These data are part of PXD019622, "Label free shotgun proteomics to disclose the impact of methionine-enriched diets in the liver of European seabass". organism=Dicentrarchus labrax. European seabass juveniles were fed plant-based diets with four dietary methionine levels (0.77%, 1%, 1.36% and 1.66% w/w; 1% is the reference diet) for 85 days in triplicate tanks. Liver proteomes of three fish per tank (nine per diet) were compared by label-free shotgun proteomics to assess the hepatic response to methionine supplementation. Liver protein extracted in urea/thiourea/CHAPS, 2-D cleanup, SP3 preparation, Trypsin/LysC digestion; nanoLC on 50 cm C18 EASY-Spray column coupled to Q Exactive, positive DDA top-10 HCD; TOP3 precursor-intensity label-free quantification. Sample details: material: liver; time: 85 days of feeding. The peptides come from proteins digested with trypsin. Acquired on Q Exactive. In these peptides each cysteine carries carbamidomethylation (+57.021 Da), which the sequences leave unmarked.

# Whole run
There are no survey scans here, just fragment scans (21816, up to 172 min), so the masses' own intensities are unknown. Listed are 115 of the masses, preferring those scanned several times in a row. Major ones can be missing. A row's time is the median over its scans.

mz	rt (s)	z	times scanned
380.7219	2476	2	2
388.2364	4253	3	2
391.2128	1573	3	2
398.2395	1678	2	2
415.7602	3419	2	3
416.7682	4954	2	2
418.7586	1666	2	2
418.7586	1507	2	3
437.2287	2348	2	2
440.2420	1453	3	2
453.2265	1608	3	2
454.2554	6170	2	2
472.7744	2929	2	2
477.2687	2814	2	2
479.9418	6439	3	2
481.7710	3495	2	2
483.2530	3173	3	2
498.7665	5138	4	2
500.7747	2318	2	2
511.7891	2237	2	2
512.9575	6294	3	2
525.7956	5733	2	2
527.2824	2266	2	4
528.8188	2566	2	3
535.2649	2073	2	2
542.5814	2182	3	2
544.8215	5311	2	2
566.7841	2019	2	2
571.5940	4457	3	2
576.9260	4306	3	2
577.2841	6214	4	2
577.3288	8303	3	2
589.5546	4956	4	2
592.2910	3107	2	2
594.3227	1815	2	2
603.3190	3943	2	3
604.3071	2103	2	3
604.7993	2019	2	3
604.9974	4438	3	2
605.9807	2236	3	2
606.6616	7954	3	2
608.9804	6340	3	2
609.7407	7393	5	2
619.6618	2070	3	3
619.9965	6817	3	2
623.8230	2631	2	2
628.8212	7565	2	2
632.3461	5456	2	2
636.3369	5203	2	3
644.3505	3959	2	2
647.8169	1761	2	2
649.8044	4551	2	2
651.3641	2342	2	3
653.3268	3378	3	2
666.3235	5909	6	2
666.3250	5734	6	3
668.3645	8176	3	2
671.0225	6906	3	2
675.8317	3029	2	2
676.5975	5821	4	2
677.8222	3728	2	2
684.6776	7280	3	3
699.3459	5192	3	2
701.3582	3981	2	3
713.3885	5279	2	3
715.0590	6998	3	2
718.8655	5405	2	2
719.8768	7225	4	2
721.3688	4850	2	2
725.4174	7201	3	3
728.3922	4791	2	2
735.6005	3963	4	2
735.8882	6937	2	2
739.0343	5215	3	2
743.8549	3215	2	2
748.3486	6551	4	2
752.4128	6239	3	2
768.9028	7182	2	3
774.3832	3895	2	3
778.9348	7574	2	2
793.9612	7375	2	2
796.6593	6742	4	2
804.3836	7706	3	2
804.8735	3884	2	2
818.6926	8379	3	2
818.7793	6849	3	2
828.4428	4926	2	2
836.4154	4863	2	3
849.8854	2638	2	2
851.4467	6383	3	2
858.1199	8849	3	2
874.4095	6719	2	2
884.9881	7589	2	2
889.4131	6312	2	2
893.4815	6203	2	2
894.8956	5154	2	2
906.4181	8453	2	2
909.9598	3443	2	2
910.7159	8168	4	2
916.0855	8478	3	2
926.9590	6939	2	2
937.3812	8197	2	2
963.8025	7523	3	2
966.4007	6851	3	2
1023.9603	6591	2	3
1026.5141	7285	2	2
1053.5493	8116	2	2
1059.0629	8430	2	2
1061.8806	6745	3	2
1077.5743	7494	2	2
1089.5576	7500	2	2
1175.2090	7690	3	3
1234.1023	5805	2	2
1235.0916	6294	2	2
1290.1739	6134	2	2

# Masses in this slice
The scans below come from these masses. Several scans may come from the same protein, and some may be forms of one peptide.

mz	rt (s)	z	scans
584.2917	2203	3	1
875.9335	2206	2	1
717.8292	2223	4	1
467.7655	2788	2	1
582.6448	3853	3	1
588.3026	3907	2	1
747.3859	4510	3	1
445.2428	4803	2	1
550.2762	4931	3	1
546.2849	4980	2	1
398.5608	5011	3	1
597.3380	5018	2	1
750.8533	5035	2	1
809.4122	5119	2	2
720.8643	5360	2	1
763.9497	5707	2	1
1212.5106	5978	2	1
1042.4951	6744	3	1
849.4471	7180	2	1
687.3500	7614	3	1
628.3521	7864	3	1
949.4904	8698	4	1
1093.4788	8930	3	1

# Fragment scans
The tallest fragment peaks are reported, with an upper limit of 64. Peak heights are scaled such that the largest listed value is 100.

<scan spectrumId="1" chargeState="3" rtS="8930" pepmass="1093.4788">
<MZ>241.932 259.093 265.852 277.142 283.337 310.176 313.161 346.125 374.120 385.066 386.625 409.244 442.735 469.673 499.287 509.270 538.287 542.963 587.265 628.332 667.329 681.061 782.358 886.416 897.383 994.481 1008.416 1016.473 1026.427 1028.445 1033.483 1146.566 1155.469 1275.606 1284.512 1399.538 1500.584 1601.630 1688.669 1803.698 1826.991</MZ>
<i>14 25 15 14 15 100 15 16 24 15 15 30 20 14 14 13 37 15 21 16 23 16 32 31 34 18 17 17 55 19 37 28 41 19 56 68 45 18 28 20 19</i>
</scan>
Labelled peaks: 310.176 -> y2 +YK, 409.244 -> y3 +V, 538.287 -> y4 +E, 667.329 -> y5 +E, 782.358 -> y6 +D, 897.383 -> y7 +D, 1026.427 -> y8 +E, 1155.469 -> y9 +E, 1284.512 -> y10 +E, 1399.538 -> y11 +D, 1500.584 -> y12 +T, 1601.630 -> y13 +T, 1688.669 -> y14 +S, 1803.698 -> y15 +D, 628.332 -> b7, 886.416 -> b9 +EE, 1033.483 -> b10 +F, 1146.566 -> b11 +I, 1275.606 -> b12 +E, 1008.416 -> y8-H2O, 509.270 -> b6-H2O, 259.093 -> EE internal, 346.125 -> TDE internal, 374.120 -> DEE internal
Peptide call: GLLGDATEEFIESLDSTTDEEEDDEEVYK
Match confidence: firm
Source protein: UBR-type domain-containing protein (ubr4, A0A8P4GFQ3)

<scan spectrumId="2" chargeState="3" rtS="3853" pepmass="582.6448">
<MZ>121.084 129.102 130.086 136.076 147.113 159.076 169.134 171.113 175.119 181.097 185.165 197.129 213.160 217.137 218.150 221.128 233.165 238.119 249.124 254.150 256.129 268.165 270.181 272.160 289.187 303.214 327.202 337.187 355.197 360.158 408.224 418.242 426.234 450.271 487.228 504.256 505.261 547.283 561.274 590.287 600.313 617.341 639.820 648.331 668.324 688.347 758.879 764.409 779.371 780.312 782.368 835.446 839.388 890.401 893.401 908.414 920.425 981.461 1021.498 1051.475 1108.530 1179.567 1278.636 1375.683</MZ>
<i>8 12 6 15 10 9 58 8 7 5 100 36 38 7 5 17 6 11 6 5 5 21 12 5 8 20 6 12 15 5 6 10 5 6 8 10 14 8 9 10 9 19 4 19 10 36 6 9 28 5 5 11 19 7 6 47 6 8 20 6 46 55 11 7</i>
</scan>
Labelled peaks: 147.113 -> y1 +K, 303.214 -> y2 +R, 418.242 -> y3 +D, 547.283 -> y4 +E, 648.331 -> y5 +T, 779.371 -> y6 +M, 908.414 -> y7 +E, 1021.498 -> y8 +I, 1108.530 -> y9 +S, 1179.567 -> y10 +A, 590.287 -> y10 2+, 1278.636 -> y11 +V, 639.820 -> y11 2+, 1375.683 -> y12 +P, 688.347 -> y12 2+, 213.160 -> b2 +VL, 270.181 -> b3 +G, 129.102 -> y1-H2O, 130.086 -> y1-NH3, 890.401 -> y7-H2O, 450.271 -> b5-H2O, 185.165 -> a2, 159.076 -> GT internal, 169.134 -> PV-CO internal, 171.113 -> LG internal, 197.129 -> PV internal, 238.119 -> GTP-H2O internal, 254.150 -> LGT-H2O internal, 256.129 -> GTP internal, 268.165 -> PVA internal, 272.160 -> LGT internal, 355.197 -> GTPV internal
Peptide call: VLGTPVASIEMTEDRK
Match confidence: good
Source protein: Multifunctional protein CAD (cad, A0A8C4HKD8)
Apparently also in the isolation window: KFNNLFAAGNYSEAAK (3+, m/z 582.29): 218.150 -> y2, 289.187 -> y3, 504.256 -> b4, 505.261 -> y5, 617.341 -> b5, 668.324 -> y6, 764.409 -> b6, 782.368 -> y7, 835.446 -> b7, 839.388 -> y8, 981.461 -> y10

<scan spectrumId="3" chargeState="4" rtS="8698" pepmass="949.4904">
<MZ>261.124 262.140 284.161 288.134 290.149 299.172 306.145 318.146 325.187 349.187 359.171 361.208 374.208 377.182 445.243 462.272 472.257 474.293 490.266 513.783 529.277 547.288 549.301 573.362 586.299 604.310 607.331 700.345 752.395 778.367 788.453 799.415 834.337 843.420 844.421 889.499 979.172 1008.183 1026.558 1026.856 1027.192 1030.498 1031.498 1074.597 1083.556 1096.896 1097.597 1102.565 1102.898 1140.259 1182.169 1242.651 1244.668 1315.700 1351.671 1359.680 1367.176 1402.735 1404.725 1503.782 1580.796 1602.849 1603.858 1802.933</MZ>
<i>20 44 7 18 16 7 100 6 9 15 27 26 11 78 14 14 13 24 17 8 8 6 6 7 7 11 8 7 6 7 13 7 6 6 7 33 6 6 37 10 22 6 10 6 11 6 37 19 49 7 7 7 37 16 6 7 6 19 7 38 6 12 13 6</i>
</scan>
Labelled peaks: 262.140 -> y2 +DK, 361.208 -> y3 +V, 474.293 -> y4 +L, 573.362 -> y5 +V, 788.453 -> y7 +SQ, 889.499 -> y8 +T, 1026.558 -> y9 +H, 513.783 -> y9 2+, 1097.597 -> y10 +A, 549.301 -> y10 2+, 1244.668 -> y11 +F, 1315.700 -> y12 +A, 1402.735 -> y13 +S, 1503.782 -> y14 +T, 752.395 -> y14 2+, 1602.849 -> y15 +V, 1026.856 -> y29 3+, 1083.556 -> y31 3+ +GL, 1102.565 -> y32 3+ +G, 1140.259 -> y33 3+ +L, 306.145 -> b3 +SAF, 377.182 -> b4 +A, 490.266 -> b5 +L, 547.288 -> b6 +G, 604.310 -> b7 +G, 288.134 -> b3-H2O, 359.171 -> b4-H2O, 472.257 -> b5-H2O, 529.277 -> b6-H2O, 586.299 -> b7-H2O, 1031.498 -> b21-H2O 2+, 349.187 -> a4, 462.272 -> a5, 290.149 -> AFA internal, 299.172 -> ALGG internal, 1027.192 -> y29 3+ isotope, 1102.898 -> y32 3+ isotope, 1603.858 -> y15 isotope
Peptide call: SAFALGGLGSGFANNREELTSLVTSAFAHTSQVLVDK
Match confidence: firm
Source protein: Multifunctional protein CAD (cad, A0A8C4HKD8)

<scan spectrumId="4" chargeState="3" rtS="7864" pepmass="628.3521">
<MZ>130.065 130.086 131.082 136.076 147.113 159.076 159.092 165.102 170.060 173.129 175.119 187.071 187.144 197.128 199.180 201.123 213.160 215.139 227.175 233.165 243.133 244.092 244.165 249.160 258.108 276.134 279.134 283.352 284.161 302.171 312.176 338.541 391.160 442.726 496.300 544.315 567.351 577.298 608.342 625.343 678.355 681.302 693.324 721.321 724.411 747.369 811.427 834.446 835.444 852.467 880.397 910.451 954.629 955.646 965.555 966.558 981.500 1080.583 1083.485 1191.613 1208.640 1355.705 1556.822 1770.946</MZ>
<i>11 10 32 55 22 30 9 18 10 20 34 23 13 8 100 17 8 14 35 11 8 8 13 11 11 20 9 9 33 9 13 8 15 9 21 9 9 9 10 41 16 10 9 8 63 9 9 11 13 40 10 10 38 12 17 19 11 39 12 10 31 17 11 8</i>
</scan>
Labelled peaks: 175.119 -> y1 +R, 312.176 -> y2 +H, 496.300 -> y4 +AL, 625.343 -> y5 +E, 724.411 -> y6 +V, 852.467 -> y7 +Q, 965.555 -> y8 +L, 1080.583 -> y9 +D, 1208.640 -> y10 +Q, 1355.705 -> y11 +F, 678.355 -> y11 2+, 227.175 -> b2 +LL, 835.444 -> y7-NH3, 1191.613 -> y10-NH3, 199.180 -> a2, 173.129 -> SL-CO internal, 187.144 -> LT-CO internal, 197.128 -> LT-H2O internal, 201.123 -> SL internal, 215.139 -> LT internal, 244.092 -> QD internal, 276.134 -> FQ internal, 284.161 -> LTS-H2O internal, 302.171 -> LTS internal, 391.160 -> FQD internal, 966.558 -> y8 isotope
Peptide call: LLTSLFQDLQVEALHR
Match confidence: firm
Source protein: UBR-type domain-containing protein (ubr4, A0A8P4GFQ3)

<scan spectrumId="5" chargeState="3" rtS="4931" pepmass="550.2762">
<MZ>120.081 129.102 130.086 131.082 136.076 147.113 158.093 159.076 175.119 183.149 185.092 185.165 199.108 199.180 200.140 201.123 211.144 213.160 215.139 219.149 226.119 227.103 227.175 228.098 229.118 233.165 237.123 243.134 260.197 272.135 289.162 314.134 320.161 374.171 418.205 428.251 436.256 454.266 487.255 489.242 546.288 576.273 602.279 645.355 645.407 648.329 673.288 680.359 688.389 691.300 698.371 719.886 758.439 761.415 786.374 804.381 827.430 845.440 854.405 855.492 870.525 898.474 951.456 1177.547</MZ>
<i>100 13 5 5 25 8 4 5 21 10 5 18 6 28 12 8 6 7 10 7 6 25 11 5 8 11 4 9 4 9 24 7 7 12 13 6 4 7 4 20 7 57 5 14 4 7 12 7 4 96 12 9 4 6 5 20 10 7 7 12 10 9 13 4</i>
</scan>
Labelled peaks: 175.119 -> y1 +R, 289.162 -> y2 +N, 418.205 -> y3 +E, 489.242 -> y4 +A, 576.273 -> y5 +S, 691.300 -> y6 +D, 804.381 -> y7 +I, 951.456 -> y8 +F, 1177.547 -> y10 +PE, 227.175 -> b2 +IL, 698.371 -> b7, 845.440 -> b8 +F, 158.093 -> y1-NH3, 272.135 -> y2-NH3, 673.288 -> y6-H2O, 786.374 -> y7-H2O, 454.266 -> b5-H2O, 680.359 -> b7-H2O, 827.430 -> b8-H2O, 199.180 -> a2, 131.082 -> GT-CO internal, 159.076 -> GT internal, 185.092 -> SP internal, 199.108 -> PE-CO internal, 201.123 -> ID-CO internal, 227.103 -> PE internal, 229.118 -> ID internal, 314.134 -> SPE internal, 374.171 -> PEF internal, 487.255 -> PEFI internal, 602.279 -> PEFID internal, 120.081 -> Imm-F
Peptide call: ILGTSPEFIDSAENR
Match confidence: firm
Source protein: Multifunctional protein CAD (cad, A0A8C4HKD8)

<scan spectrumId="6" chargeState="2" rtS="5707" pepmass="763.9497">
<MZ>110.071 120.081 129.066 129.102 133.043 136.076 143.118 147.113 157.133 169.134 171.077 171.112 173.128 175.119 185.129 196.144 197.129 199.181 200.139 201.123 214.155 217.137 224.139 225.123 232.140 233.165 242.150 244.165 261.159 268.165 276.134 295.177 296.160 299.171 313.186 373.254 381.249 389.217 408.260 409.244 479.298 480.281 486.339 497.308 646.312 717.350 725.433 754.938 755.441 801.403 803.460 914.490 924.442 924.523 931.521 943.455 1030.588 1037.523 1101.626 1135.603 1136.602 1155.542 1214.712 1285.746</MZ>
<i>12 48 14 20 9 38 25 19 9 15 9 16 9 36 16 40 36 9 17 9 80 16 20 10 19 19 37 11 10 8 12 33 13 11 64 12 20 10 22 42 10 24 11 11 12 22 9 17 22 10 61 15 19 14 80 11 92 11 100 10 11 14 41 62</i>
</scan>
Labelled peaks: 175.119 -> y1 +R, 373.254 -> y3 +VV, 486.339 -> y4 +L, 803.460 -> y7 +STE, 931.521 -> y8 +Q, 1030.588 -> y9 +V, 1101.626 -> y10 +A, 1214.712 -> y11 +L, 1285.746 -> y12 +A, 242.150 -> b2 +QI, 313.186 -> b3 +A, 497.308 -> b5 +LA, 914.490 -> y8-NH3, 224.139 -> b2-H2O, 225.123 -> b2-NH3, 295.177 -> b3-H2O, 296.160 -> b3-NH3, 408.260 -> b4-H2O, 409.244 -> b4-NH3, 479.298 -> b5-H2O, 480.281 -> b5-NH3, 214.155 -> a2, 754.938 -> precursor-H2O 2+, 755.441 -> precursor-NH3 2+, 143.118 -> AV-CO internal, 157.133 -> IA-CO internal, 171.112 -> AV internal, 185.129 -> IA internal, 299.171 -> AVQ internal
Peptide call: QIALAVQSTELVVR
Match confidence: firm
Source protein: Multifunctional protein CAD (cad, A0A8C4HKD8)

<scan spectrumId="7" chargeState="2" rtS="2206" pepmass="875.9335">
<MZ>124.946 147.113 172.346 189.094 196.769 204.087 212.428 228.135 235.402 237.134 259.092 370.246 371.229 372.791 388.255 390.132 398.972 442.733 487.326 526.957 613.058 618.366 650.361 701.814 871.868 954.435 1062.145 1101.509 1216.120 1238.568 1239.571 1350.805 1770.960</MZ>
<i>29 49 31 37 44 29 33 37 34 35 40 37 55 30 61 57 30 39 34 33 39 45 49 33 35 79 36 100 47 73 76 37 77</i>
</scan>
Labelled peaks: 147.113 -> y1 +K, 954.435 -> y9, 1101.509 -> y10 +F, 1238.568 -> y11 +H, 228.135 -> b3 +LGG, 650.361 -> b7, 442.733 -> b9 2+ +FS, 1239.571 -> y11 isotope
Peptide call: LGGSVVHFSESTSSTQK
Match confidence: good
Source protein: Multifunctional protein CAD (cad, A0A8C4HKD8)

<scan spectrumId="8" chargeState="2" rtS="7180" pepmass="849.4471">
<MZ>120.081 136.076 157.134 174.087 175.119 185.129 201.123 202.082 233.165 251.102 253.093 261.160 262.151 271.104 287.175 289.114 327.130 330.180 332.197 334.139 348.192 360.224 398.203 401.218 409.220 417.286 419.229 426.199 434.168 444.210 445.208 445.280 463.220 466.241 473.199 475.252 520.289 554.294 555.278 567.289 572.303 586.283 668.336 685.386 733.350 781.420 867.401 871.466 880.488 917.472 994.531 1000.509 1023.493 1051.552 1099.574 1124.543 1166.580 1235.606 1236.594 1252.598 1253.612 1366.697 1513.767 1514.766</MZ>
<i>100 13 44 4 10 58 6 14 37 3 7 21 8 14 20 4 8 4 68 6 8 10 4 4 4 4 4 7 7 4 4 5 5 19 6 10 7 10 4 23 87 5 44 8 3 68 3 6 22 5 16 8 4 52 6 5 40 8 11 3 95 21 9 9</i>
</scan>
Labelled peaks: 175.119 -> y1 +R, 262.151 -> y2 +S, 409.220 -> y3 +F, 466.241 -> y4 +G, 567.289 -> y5 +T, 668.336 -> y6 +T, 781.420 -> y7 +L, 880.488 -> y8 +V, 994.531 -> y9 +N, 1051.552 -> y10 +G, 1166.580 -> y11 +D, 1253.612 -> y12 +S, 1366.697 -> y13 +L, 1513.767 -> y14 +F, 185.129 -> b2 +AI, 332.197 -> b3 +F, 445.280 -> b4 +L, 917.472 -> b9, 1235.606 -> y12-H2O, 1236.594 -> y12-NH3, 157.134 -> a2, 417.286 -> a4, 201.123 -> LS internal, 233.165 -> IF-CO internal, 261.160 -> IF internal, 330.180 -> FLS-H2O internal, 348.192 -> FLS internal, 463.220 -> FLSD internal, 120.081 -> Imm-F, 1514.766 -> y14 isotope
Peptide call: AIFLSDGNVLTTGFSR
Match confidence: firm
Source protein: Coronin (coro1ca, A0A8P4KB27)

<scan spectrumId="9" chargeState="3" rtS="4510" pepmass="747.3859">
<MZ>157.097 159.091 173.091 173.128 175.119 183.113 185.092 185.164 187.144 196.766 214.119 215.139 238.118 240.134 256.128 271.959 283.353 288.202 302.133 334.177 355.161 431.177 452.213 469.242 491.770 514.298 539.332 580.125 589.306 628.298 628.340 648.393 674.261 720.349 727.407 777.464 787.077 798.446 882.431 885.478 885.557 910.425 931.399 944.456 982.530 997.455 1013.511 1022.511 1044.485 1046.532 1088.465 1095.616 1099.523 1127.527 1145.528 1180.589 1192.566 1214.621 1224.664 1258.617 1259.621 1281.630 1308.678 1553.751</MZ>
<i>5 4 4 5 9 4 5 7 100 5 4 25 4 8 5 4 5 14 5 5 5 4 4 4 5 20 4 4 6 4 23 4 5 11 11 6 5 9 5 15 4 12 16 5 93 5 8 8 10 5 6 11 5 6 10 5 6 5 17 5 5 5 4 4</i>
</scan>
Labelled peaks: 175.119 -> y1 +R, 288.202 -> y2 +L, 514.298 -> y4 +PE, 628.340 -> y5 +N, 727.407 -> y6 +V, 798.446 -> y7 +A, 885.478 -> y8 +S, 982.530 -> y9 +P, 491.770 -> y9 2+, 1095.616 -> y10 +L, 1224.664 -> y11 +E, 1013.511 -> y18 2+, 215.139 -> b2 +TL, 1145.528 -> b10, 1258.617 -> b11 +L, 1127.527 -> b10-H2O, 187.144 -> a2, 157.097 -> PS-CO internal, 185.092 -> PS internal, 214.119 -> VN internal, 238.118 -> PSA-H2O internal, 256.128 -> PSA internal, 302.133 -> SDV internal, 431.177 -> SDVE internal, 469.242 -> PSAVN internal, 1259.621 -> b11 isotope
Peptide call: TLSDVEDQKELPSAVNPELR
Match confidence: firm
Source protein: UBR-type domain-containing protein (ubr4, A0A8P4GFQ3)

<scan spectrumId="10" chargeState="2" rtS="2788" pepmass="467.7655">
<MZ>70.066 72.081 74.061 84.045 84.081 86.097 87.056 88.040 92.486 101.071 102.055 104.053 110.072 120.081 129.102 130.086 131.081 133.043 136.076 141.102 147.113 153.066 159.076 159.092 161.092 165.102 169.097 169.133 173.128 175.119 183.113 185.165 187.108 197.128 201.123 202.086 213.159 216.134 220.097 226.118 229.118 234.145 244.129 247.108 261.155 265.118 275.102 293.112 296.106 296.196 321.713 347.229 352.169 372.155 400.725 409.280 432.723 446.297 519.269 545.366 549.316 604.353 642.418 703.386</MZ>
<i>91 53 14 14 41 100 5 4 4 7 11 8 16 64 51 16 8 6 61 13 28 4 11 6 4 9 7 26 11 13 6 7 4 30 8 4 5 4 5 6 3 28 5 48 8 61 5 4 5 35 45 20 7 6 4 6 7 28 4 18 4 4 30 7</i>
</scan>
Labelled peaks: 147.113 -> y1 +K, 234.145 -> y2 +S, 347.229 -> y3 +I, 446.297 -> y4 +V, 545.366 -> y5 +V, 642.418 -> y6 +P, 321.713 -> y6 2+, 293.112 -> b2 +EY, 129.102 -> y1-H2O, 130.086 -> y1-NH3, 216.134 -> y2-H2O, 275.102 -> b2-H2O, 372.155 -> b3-H2O, 102.055 -> a1, 265.118 -> a2, 169.133 -> PV-CO internal, 173.128 -> IS-CO internal, 183.113 -> IS-H2O internal, 185.165 -> VI-CO internal, 197.128 -> PV internal, 201.123 -> IS internal, 213.159 -> VI internal, 296.196 -> PVV internal, 409.280 -> PVVI internal, 70.066 -> Imm-P, 72.081 -> Imm-V, 84.045 -> Imm-E-H2O, 84.081 -> Imm-K-NH3, 86.097 -> Imm-L/I, 136.076 -> Imm-Y
Peptide call: EYPVVISK
Match confidence: firm
Source protein: Multifunctional protein CAD (cad, A0A8C4HKD8)

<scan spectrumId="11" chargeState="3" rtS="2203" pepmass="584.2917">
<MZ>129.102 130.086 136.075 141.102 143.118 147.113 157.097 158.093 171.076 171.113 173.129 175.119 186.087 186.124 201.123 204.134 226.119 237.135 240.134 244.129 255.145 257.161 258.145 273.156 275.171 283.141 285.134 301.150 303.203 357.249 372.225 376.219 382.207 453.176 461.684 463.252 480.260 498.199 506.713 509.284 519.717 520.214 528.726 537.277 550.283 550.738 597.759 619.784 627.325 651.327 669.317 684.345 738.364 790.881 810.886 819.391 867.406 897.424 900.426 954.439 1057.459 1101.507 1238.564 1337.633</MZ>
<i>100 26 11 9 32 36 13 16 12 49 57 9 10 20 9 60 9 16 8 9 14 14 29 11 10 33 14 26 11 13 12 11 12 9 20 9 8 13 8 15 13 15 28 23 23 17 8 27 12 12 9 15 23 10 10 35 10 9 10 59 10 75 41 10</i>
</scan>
The same neutral mass as scan 7, at another charge and at about the same time. The peaks in common include scan 7's y1, y9, y10 and y11.
Labelled peaks: 147.113 -> y1 +K, 275.171 -> y2 +Q, 376.219 -> y3 +T, 463.252 -> y4 +S, 550.283 -> y5 +S, 651.327 -> y6 +T, 738.364 -> y7 +S, 867.406 -> y8 +E, 954.439 -> y9 +S, 1101.507 -> y10 +F, 1238.564 -> y11 +H, 619.784 -> y11 2+, 1337.633 -> y12 +V, 669.317 -> y12 2+, 790.881 -> y15 2+ +GSV, 819.391 -> y16 2+ +G, 171.113 -> b2 +LG, 129.102 -> y1-H2O, 130.086 -> y1-NH3, 257.161 -> y2-H2O, 258.145 -> y2-NH3, 810.886 -> y16-NH3 2+, 143.118 -> a2, 226.119 -> GSV-H2O internal, 237.135 -> VH internal, 244.129 -> GSV internal, 285.134 -> HF internal, 301.150 -> GGSV internal
Peptide call: LGGSVVHFSESTSSTQK
Match confidence: firm
Source protein: Multifunctional protein CAD (cad, A0A8C4HKD8)

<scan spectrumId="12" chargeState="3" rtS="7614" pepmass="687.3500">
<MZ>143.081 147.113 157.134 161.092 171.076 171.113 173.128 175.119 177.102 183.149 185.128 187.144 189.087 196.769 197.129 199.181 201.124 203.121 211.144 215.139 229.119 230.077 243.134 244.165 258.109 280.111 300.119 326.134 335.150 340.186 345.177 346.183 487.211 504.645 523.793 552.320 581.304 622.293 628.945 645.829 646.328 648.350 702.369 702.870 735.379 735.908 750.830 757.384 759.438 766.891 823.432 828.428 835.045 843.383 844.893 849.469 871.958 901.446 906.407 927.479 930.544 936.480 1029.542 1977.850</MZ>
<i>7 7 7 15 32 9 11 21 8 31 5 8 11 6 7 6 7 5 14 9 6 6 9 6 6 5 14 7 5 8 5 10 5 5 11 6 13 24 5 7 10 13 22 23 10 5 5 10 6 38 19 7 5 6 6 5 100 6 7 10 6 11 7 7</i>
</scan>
Labelled peaks: 175.119 -> y1 +R, 335.150 -> y2 +C, 648.350 -> y5 +SLI, 523.793 -> y8 2+ +RLE, 581.304 -> y9 2+ +D, 645.829 -> y10 2+ +E, 702.369 -> y11 2+ +I, 766.891 -> y12 2+ +E, 823.432 -> y13 2+ +I, 871.958 -> y14 2+ +P, 936.480 -> y15 2+ +E, 189.087 -> b2 +TS, 1029.542 -> y8-NH3, 927.479 -> y15-H2O 2+, 171.076 -> b2-H2O, 300.119 -> b3-H2O, 161.092 -> a2, 173.128 -> SL-CO internal, 183.149 -> PI-CO internal, 201.124 -> SL internal, 211.144 -> PI internal, 215.139 -> IE-CO internal, 243.134 -> IE internal, 340.186 -> EPI internal, 646.328 -> y10 2+ isotope, 702.870 -> y11 2+ isotope
Peptide call: TSEPIEIEDRLESLICR
Match confidence: firm
Source protein: MIF4G domain-containing protein (LOC127374963, A0A8C4EF64)

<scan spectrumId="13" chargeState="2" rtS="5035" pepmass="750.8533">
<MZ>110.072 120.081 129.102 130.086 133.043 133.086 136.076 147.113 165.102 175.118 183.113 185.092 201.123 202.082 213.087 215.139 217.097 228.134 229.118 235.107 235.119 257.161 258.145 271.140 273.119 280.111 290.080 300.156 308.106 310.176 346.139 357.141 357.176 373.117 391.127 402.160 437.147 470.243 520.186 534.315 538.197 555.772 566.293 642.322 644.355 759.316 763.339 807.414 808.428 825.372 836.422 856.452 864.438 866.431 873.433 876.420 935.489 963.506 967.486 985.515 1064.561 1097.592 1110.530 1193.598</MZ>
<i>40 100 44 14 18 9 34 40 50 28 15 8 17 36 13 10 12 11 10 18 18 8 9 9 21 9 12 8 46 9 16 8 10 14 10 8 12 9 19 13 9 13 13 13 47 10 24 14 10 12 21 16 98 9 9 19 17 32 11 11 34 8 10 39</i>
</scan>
Labelled peaks: 175.118 -> y1 +R, 644.355 -> y5, 807.414 -> y6 +Y, 864.438 -> y7 +G, 963.506 -> y8 +V, 1064.561 -> y9 +T, 1193.598 -> y10 +E, 308.106 -> b2 +FC, 437.147 -> b3 +E, 538.197 -> b4 +T, 257.161 -> y2-NH3, 520.186 -> b4-H2O, 280.111 -> a2, 183.113 -> TV-H2O internal, 201.123 -> TV internal, 258.145 -> TVG internal, 290.080 -> CE internal, 373.117 -> CET-H2O internal, 391.127 -> CET internal, 470.243 -> PCLV internal, 120.081 -> Imm-F, 133.043 -> Imm-C(cam), 136.076 -> Imm-Y
Peptide call: FCETVGYPCLVR
Match confidence: firm
Source protein: Multifunctional protein CAD (cad, A0A8C4HKD8)

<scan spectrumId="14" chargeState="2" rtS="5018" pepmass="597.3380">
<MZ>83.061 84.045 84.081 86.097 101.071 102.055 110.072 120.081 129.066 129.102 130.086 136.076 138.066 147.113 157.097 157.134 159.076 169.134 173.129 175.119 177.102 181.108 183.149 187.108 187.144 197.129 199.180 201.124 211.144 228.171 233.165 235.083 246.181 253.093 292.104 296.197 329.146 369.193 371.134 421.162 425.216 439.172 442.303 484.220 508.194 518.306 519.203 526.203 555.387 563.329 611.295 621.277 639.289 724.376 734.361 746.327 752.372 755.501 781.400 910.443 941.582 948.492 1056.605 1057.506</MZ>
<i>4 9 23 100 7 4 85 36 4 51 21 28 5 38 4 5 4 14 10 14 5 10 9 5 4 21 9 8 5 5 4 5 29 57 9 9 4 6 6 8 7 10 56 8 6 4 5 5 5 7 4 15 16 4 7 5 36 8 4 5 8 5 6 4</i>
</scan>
Labelled peaks: 147.113 -> y1 +K, 246.181 -> y2 +V, 442.303 -> y4 +PV, 555.387 -> y5 +I, 755.501 -> y7 +SI, 941.582 -> y8 +W, 1056.605 -> y9 +D, 253.093 -> b2 +HD, 439.172 -> b3 +W, 526.203 -> b4 +S, 639.289 -> b5 +I, 752.372 -> b6 +I, 425.216 -> b7 2+ +P, 948.492 -> b8 +V, 129.102 -> y1-H2O, 130.086 -> y1-NH3, 228.171 -> y2-H2O, 235.083 -> b2-H2O, 421.162 -> b3-H2O, 508.194 -> b4-H2O, 621.277 -> b5-H2O, 734.361 -> b6-H2O, 611.295 -> a5, 724.376 -> a6, 169.134 -> PV-CO internal, 173.129 -> SI-CO internal, 183.149 -> IP-CO internal, 197.129 -> PV internal, 201.124 -> SI internal, 211.144 -> IP internal, 296.197 -> PVV internal, 84.081 -> Imm-K-NH3, 86.097 -> Imm-L/I, 110.072 -> Imm-H
Peptide call: HDWSIIPVVK
Match confidence: firm
Source protein: Multifunctional protein CAD (cad, A0A8C4HKD8)

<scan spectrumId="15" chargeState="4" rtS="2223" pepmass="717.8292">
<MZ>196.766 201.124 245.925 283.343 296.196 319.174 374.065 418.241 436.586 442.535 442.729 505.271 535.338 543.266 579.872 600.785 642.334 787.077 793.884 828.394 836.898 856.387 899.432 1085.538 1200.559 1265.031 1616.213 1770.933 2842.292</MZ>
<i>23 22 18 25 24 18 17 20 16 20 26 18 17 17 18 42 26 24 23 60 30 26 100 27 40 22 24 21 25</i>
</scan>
Labelled peaks: 319.174 -> y3 +SGR, 418.241 -> y4 +V, 505.271 -> y5 +S, 642.334 -> y6 +H, 828.394 -> y8 +GE, 899.432 -> y9 +A, 1085.538 -> y11 +SV, 543.266 -> y11 2+, 1200.559 -> y12 +D, 600.785 -> y12 2+, 836.898 -> y18 2+
Peptide call: TSPAEHGGSVGSESGGSAIDSVAGEHSVSGR
Match confidence: good
Source protein: UBR-type domain-containing protein (ubr4, A0A8P4GFQ3)

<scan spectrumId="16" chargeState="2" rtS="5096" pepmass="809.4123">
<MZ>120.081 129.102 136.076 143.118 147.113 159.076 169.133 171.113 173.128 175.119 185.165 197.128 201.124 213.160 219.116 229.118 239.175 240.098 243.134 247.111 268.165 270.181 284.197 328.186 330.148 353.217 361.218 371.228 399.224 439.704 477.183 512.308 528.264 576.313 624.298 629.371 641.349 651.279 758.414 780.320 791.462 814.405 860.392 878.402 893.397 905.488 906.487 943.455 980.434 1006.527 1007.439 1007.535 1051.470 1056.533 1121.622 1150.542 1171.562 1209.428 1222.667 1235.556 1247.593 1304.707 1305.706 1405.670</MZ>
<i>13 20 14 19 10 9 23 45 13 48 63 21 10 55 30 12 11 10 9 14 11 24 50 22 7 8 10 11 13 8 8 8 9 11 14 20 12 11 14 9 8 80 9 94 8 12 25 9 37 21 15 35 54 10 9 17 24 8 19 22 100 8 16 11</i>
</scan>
Compared with scan 2, the neutral mass is about 128.10 Da lighter. Shared peaks include scan 2's b2 and b3. Shifted by that mass: that scan's y6 to 651.279 (y5 here), y7 to 780.320 (y6 here), y8 to 893.397 (y7 here), y9 to 980.434 (y8 here), y10 to 1051.470 (y9 here).
Labelled peaks: 175.119 -> y1 +R, 651.279 -> y5, 780.320 -> y6 +E, 893.397 -> y7 +I, 980.434 -> y8 +S, 1051.470 -> y9 +A, 1150.542 -> y10 +V, 1247.593 -> y11 +P, 624.298 -> y11 2+, 1405.670 -> y13 +GT, 213.160 -> b2 +VL, 270.181 -> b3 +G, 371.228 -> b4 +T, 353.217 -> b4-H2O, 185.165 -> a2, 268.165 -> PVA internal
Peptide call: VLGTPVASIEMTEDR
Match confidence: firm
Source protein: Multifunctional protein CAD (cad, A0A8C4HKD8)

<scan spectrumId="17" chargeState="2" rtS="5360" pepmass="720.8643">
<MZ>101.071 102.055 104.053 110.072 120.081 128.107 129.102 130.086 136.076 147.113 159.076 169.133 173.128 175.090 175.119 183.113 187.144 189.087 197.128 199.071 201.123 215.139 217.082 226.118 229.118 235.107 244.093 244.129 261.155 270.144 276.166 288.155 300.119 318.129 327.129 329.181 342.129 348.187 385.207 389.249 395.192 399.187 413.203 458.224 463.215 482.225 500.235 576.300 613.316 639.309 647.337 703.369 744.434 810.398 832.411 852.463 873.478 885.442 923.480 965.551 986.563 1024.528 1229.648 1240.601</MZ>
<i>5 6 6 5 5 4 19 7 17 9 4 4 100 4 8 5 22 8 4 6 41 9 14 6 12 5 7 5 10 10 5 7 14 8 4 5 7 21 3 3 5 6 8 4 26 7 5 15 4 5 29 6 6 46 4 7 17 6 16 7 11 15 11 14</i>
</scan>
Labelled peaks: 147.113 -> y1 +K, 261.155 -> y2 +N, 348.187 -> y3 +S, 463.215 -> y4 +D, 576.300 -> y5 +L, 647.337 -> y6 +A, 810.398 -> y7 +Y, 923.480 -> y8 +L, 1024.528 -> y9 +T, 1240.601 -> y11 +SE, 201.123 -> b2 +SL, 288.155 -> b3 +S, 129.102 -> y1-H2O, 130.086 -> y1-NH3, 244.129 -> y2-NH3, 183.113 -> b2-H2O, 270.144 -> b3-H2O, 399.187 -> b4-H2O, 500.235 -> b5-H2O, 613.316 -> b6-H2O, 173.128 -> a2, 187.144 -> TL-CO internal, 189.087 -> SE-CO internal, 197.128 -> TL-H2O internal, 199.071 -> SE-H2O internal, 215.139 -> TL internal, 217.082 -> SE internal, 229.118 -> LD internal, 235.107 -> YA internal, 300.119 -> SET-H2O internal, 318.129 -> SET internal, 102.055 -> Imm-E, 136.076 -> Imm-Y
Peptide call: SLSETLYALDSNK
Match confidence: firm
Source protein: Uridylate-specific endoribonuclease (endou, A0A8C4DHF6)

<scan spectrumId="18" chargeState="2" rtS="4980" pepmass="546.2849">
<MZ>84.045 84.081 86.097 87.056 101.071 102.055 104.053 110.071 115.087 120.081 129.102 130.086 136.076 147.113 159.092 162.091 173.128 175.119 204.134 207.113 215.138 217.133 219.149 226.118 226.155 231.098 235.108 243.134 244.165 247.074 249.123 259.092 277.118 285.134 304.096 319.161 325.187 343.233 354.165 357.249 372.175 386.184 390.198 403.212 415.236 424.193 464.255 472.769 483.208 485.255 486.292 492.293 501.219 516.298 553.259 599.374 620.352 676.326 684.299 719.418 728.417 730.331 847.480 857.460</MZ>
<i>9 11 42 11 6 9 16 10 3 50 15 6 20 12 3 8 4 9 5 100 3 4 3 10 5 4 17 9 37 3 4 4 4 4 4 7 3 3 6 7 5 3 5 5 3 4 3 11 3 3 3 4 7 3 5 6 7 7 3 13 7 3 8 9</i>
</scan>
Labelled peaks: 147.113 -> y1 +K, 244.165 -> y2 +P, 357.249 -> y3 +L, 486.292 -> y4 +E, 599.374 -> y5 +L, 728.417 -> y6 +E, 857.460 -> y7 +E, 235.108 -> b2 +SF, 129.102 -> y1-H2O, 130.086 -> y1-NH3, 226.155 -> y2-H2O, 207.113 -> a2, 215.138 -> EL-CO internal, 231.098 -> EE-CO internal, 243.134 -> EL internal, 249.123 -> FE-CO internal, 259.092 -> EE internal, 277.118 -> FE internal, 354.165 -> EEL-H2O internal, 372.175 -> EEL internal, 501.219 -> EELE internal, 84.045 -> Imm-E-H2O, 84.081 -> Imm-K-NH3, 86.097 -> Imm-L/I, 102.055 -> Imm-E, 120.081 -> Imm-F
Peptide call: SFEELELPK
Match confidence: firm
Source protein: Phosphorylase b kinase regulatory subunit (phkb, A0A8C4F8E3)
Apparently also in the isolation window: MDGLCIPMR (2+, m/z 546.75): 175.119 -> y1, 247.074 -> b2, 304.096 -> b3, 403.212 -> y3, 516.298 -> y4, 676.326 -> y5

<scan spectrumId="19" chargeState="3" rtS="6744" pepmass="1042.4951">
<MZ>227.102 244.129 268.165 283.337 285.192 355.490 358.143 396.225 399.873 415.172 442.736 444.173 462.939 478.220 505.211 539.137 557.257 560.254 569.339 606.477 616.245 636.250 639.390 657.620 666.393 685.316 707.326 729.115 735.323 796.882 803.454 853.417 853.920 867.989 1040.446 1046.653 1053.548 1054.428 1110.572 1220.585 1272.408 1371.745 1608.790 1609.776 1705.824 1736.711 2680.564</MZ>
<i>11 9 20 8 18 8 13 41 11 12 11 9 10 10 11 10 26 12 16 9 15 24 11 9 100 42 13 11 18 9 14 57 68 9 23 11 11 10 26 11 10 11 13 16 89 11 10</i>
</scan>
Labelled peaks: 569.339 -> y5, 666.393 -> y6 +P, 803.454 -> y7 +H, 1053.548 -> y9 +YS, 1110.572 -> y10 +G, 1608.790 -> y16, 1705.824 -> y17 +P, 853.417 -> y17 2+, 1220.585 -> y23 2+, 444.173 -> b5, 557.257 -> b6 +L, 685.316 -> b7 +Q, 227.102 -> PE internal, 268.165 -> PGL internal, 358.143 -> PEM internal, 396.225 -> PGLQ internal, 505.211 -> PEMF internal, 636.250 -> PEMFM internal, 735.323 -> PEMFMV internal, 853.920 -> y17 2+ isotope
Peptide call: SSDPGLQPEMFMVPPTGAGDGYSHPPPLSR picked at isotope +1
Match confidence: good
Source protein: Multifunctional protein CAD (cad, A0A8C4HKD8)

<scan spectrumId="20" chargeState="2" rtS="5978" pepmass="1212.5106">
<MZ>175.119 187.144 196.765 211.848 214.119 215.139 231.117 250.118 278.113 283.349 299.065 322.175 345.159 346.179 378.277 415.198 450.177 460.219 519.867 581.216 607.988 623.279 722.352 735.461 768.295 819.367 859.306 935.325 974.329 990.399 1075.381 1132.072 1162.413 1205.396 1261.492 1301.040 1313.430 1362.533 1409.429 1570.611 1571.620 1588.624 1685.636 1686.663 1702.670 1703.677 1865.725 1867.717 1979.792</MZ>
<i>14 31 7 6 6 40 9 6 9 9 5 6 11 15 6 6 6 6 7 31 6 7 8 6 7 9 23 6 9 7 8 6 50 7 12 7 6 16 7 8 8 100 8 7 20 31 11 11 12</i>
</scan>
Labelled peaks: 175.119 -> y1 +R, 450.177 -> y3 +CD, 581.216 -> y4 +M, 859.306 -> y6 +YD, 974.329 -> y7 +D, 1075.381 -> y8 +T, 1162.413 -> y9 +S, 1261.492 -> y10 +V, 1362.533 -> y11 +T, 1588.624 -> y13 +PE, 1702.670 -> y14 +N, 1865.725 -> y15 +Y, 1979.792 -> y16 +N, 990.399 -> y16 2+, 215.139 -> b2 +TI, 346.179 -> b3 +M, 722.352 -> b6 +VNY, 1570.611 -> y13-H2O, 1685.636 -> y14-NH3, 819.367 -> b7-NH3, 187.144 -> a2, 214.119 -> VN internal, 231.117 -> MV internal, 250.118 -> NY-CO internal, 278.113 -> NY internal, 345.159 -> MVN internal, 1571.620 -> y13-H2O isotope, 1703.677 -> y14 isotope
Peptide call: TIMVNYNPETVSTDYDMCDR
Match confidence: firm
Source protein: Multifunctional protein CAD (cad, A0A8C4HKD8)

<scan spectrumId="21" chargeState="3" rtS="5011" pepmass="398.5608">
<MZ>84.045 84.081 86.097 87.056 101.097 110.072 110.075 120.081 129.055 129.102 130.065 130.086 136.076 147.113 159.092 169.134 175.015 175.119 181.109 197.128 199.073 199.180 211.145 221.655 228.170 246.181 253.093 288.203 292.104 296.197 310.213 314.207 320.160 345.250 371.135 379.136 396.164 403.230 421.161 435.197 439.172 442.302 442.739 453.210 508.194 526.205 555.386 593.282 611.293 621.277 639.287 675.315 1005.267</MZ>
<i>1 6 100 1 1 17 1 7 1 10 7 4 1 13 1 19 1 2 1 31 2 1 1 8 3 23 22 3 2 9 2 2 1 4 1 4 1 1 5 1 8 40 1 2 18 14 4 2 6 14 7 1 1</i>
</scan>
Same neutral mass as scan 14, at another charge and at about the same time. The peaks in common include scan 14's b2, b3, b4, b5, y1, y2, y4 and y5.
Labelled peaks: 147.113 -> y1 +K, 246.181 -> y2 +V, 345.250 -> y3 +V, 442.302 -> y4 +P, 221.655 -> y4 2+, 555.386 -> y5 +I, 253.093 -> b2 +HD, 439.172 -> b3 +W, 526.205 -> b4 +S, 639.287 -> b5 +I, 129.102 -> y1-H2O, 130.086 -> y1-NH3, 228.170 -> y2-H2O, 421.161 -> b3-H2O, 508.194 -> b4-H2O, 621.277 -> b5-H2O, 611.293 -> a5, 169.134 -> PV-CO internal, 197.128 -> PV internal, 211.145 -> IP internal, 296.197 -> PVV internal, 310.213 -> IPV internal, 314.207 -> SII internal, 84.081 -> Imm-K-NH3, 86.097 -> Imm-L/I, 110.072 -> Imm-H, 159.092 -> Imm-W
Peptide call: HDWSIIPVVK
Match confidence: firm
Source protein: Multifunctional protein CAD (cad, A0A8C4HKD8)

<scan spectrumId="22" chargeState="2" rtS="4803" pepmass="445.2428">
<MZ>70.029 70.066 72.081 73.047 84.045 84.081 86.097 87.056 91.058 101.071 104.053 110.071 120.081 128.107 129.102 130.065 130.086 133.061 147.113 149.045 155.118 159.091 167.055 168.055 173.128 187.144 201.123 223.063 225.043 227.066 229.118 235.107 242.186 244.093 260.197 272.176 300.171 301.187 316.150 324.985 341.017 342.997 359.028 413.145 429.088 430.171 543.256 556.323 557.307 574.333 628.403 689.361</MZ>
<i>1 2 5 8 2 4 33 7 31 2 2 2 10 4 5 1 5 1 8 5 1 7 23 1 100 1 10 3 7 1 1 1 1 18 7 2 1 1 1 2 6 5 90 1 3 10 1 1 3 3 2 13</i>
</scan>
Labelled peaks: 147.113 -> y1 +K, 260.197 -> y2 +L, 574.333 -> y4 +QW, 689.361 -> y5 +D, 201.123 -> b2 +SL, 316.150 -> b3 +D, 129.102 -> y1-H2O, 130.086 -> y1-NH3, 242.186 -> y2-H2O, 556.323 -> y4-H2O, 557.307 -> y4-NH3, 173.128 -> a2, 229.118 -> LD internal, 244.093 -> DQ internal, 272.176 -> WL-CO internal, 300.171 -> WL internal, 430.171 -> DQW internal, 543.256 -> LDQW internal, 84.045 -> Imm-Q-NH3, 84.081 -> Imm-K-NH3, 86.097 -> Imm-L/I, 101.071 -> Imm-Q, 159.091 -> Imm-W
Peptide call: SLDQWLK
Match confidence: firm
Source protein: Multifunctional protein CAD (cad, A0A8C4HKD8)

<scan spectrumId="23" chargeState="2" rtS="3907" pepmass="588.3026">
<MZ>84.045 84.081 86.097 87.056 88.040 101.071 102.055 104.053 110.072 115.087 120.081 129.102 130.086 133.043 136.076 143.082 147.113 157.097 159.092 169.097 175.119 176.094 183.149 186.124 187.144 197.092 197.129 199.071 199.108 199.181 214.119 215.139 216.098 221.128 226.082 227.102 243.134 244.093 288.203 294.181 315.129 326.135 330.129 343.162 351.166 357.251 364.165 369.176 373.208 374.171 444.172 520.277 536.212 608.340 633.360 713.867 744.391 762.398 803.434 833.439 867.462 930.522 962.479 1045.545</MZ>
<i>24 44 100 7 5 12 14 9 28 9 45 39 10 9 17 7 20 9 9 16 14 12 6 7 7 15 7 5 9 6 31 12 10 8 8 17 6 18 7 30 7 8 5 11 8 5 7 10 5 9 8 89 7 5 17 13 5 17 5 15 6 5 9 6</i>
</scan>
Labelled peaks: 147.113 -> y1 +K, 294.181 -> y2 +F, 520.277 -> y4 +PE, 633.360 -> y5 +I, 762.398 -> y6 +E, 833.439 -> y7 +A, 962.479 -> y8 +E, 214.119 -> b2 +VN, 343.162 -> b3 +E, 129.102 -> y1-H2O, 130.086 -> y1-NH3, 744.391 -> y6-H2O, 197.092 -> b2-NH3, 326.135 -> b3-NH3, 186.124 -> a2, 199.108 -> PE-CO internal, 215.139 -> EI-CO internal, 216.098 -> NE-CO internal, 226.082 -> NE-H2O internal, 227.102 -> PE internal, 243.134 -> EI internal, 244.093 -> NE internal, 315.129 -> NEA internal, 330.129 -> EAE internal, 374.171 -> PEF internal, 444.172 -> NEAE internal, 84.045 -> Imm-E-H2O, 84.081 -> Imm-K-NH3, 86.097 -> Imm-L/I, 87.056 -> Imm-N, 102.055 -> Imm-E, 120.081 -> Imm-F
Peptide call: VNEAEIPEFK
Match confidence: firm
Source protein: Phosphorylase b kinase regulatory subunit (phkb, A0A8C4F8E3)

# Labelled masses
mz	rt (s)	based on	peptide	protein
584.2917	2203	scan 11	LGGSVVHFSESTSSTQK	cad
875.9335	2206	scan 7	LGGSVVHFSESTSSTQK	cad
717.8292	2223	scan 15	TSPAEHGGSVGSESGGSAIDSVAGEHSVSGR	ubr4
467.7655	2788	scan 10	EYPVVISK	cad
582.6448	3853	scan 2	VLGTPVASIEMTEDRK	cad
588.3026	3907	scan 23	VNEAEIPEFK	phkb
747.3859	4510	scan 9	TLSDVEDQKELPSAVNPELR	ubr4
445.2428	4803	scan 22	SLDQWLK	cad
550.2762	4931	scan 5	ILGTSPEFIDSAENR	cad
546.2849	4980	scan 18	SFEELELPK	phkb
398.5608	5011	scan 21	HDWSIIPVVK	cad
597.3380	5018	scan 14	HDWSIIPVVK	cad
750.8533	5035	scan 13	FCETVGYPCLVR	cad
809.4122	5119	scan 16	VLGTPVASIEMTEDR	cad
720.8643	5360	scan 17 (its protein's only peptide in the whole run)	SLSETLYALDSNK	endou (rests on one peptide)
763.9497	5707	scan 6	QIALAVQSTELVVR	cad
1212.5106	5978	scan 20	TIMVNYNPETVSTDYDMCDR	cad
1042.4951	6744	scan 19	SSDPGLQPEMFMVPPTGAGDGYSHPPPLSR picked at isotope +1	cad
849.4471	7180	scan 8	AIFLSDGNVLTTGFSR	coro1ca
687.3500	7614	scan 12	TSEPIEIEDRLESLICR	MIF4G domain-containing protein (A0A8C4EF64)
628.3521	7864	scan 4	LLTSLFQDLQVEALHR	ubr4
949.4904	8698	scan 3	SAFALGGLGSGFANNREELTSLVTSAFAHTSQVLVDK	cad
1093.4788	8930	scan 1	GLLGDATEEFIESLDSTTDEEEDDEEVYK	ubr4

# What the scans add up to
- Scans 1, 4, 9 and 15: 4 peptides of UBR-type domain-containing protein (ubr4, A0A8P4GFQ3). These scans cover residues 208-227, 526-541, 2921-2951 and 4478-4506 of its 5216 residues.
- Scans 2, 3, 5, 6, 7, 10, 11, 13, 14, 16, 19, 20, 21 and 22: 12 peptides of Multifunctional protein CAD (cad, A0A8C4HKD8). These scans cover residues 112-118, 508-523, 563-599, 885-898, 902-911, 979-998, 1044-1058, 1087-1098, 1130-1137, 1880-1909 and 2003-2019 of its 2240 residues.
- Scans 18 and 23: 2 peptides of Phosphorylase b kinase regulatory subunit (phkb, A0A8C4F8E3). These scans cover residues 662-680 of its 1087 residues.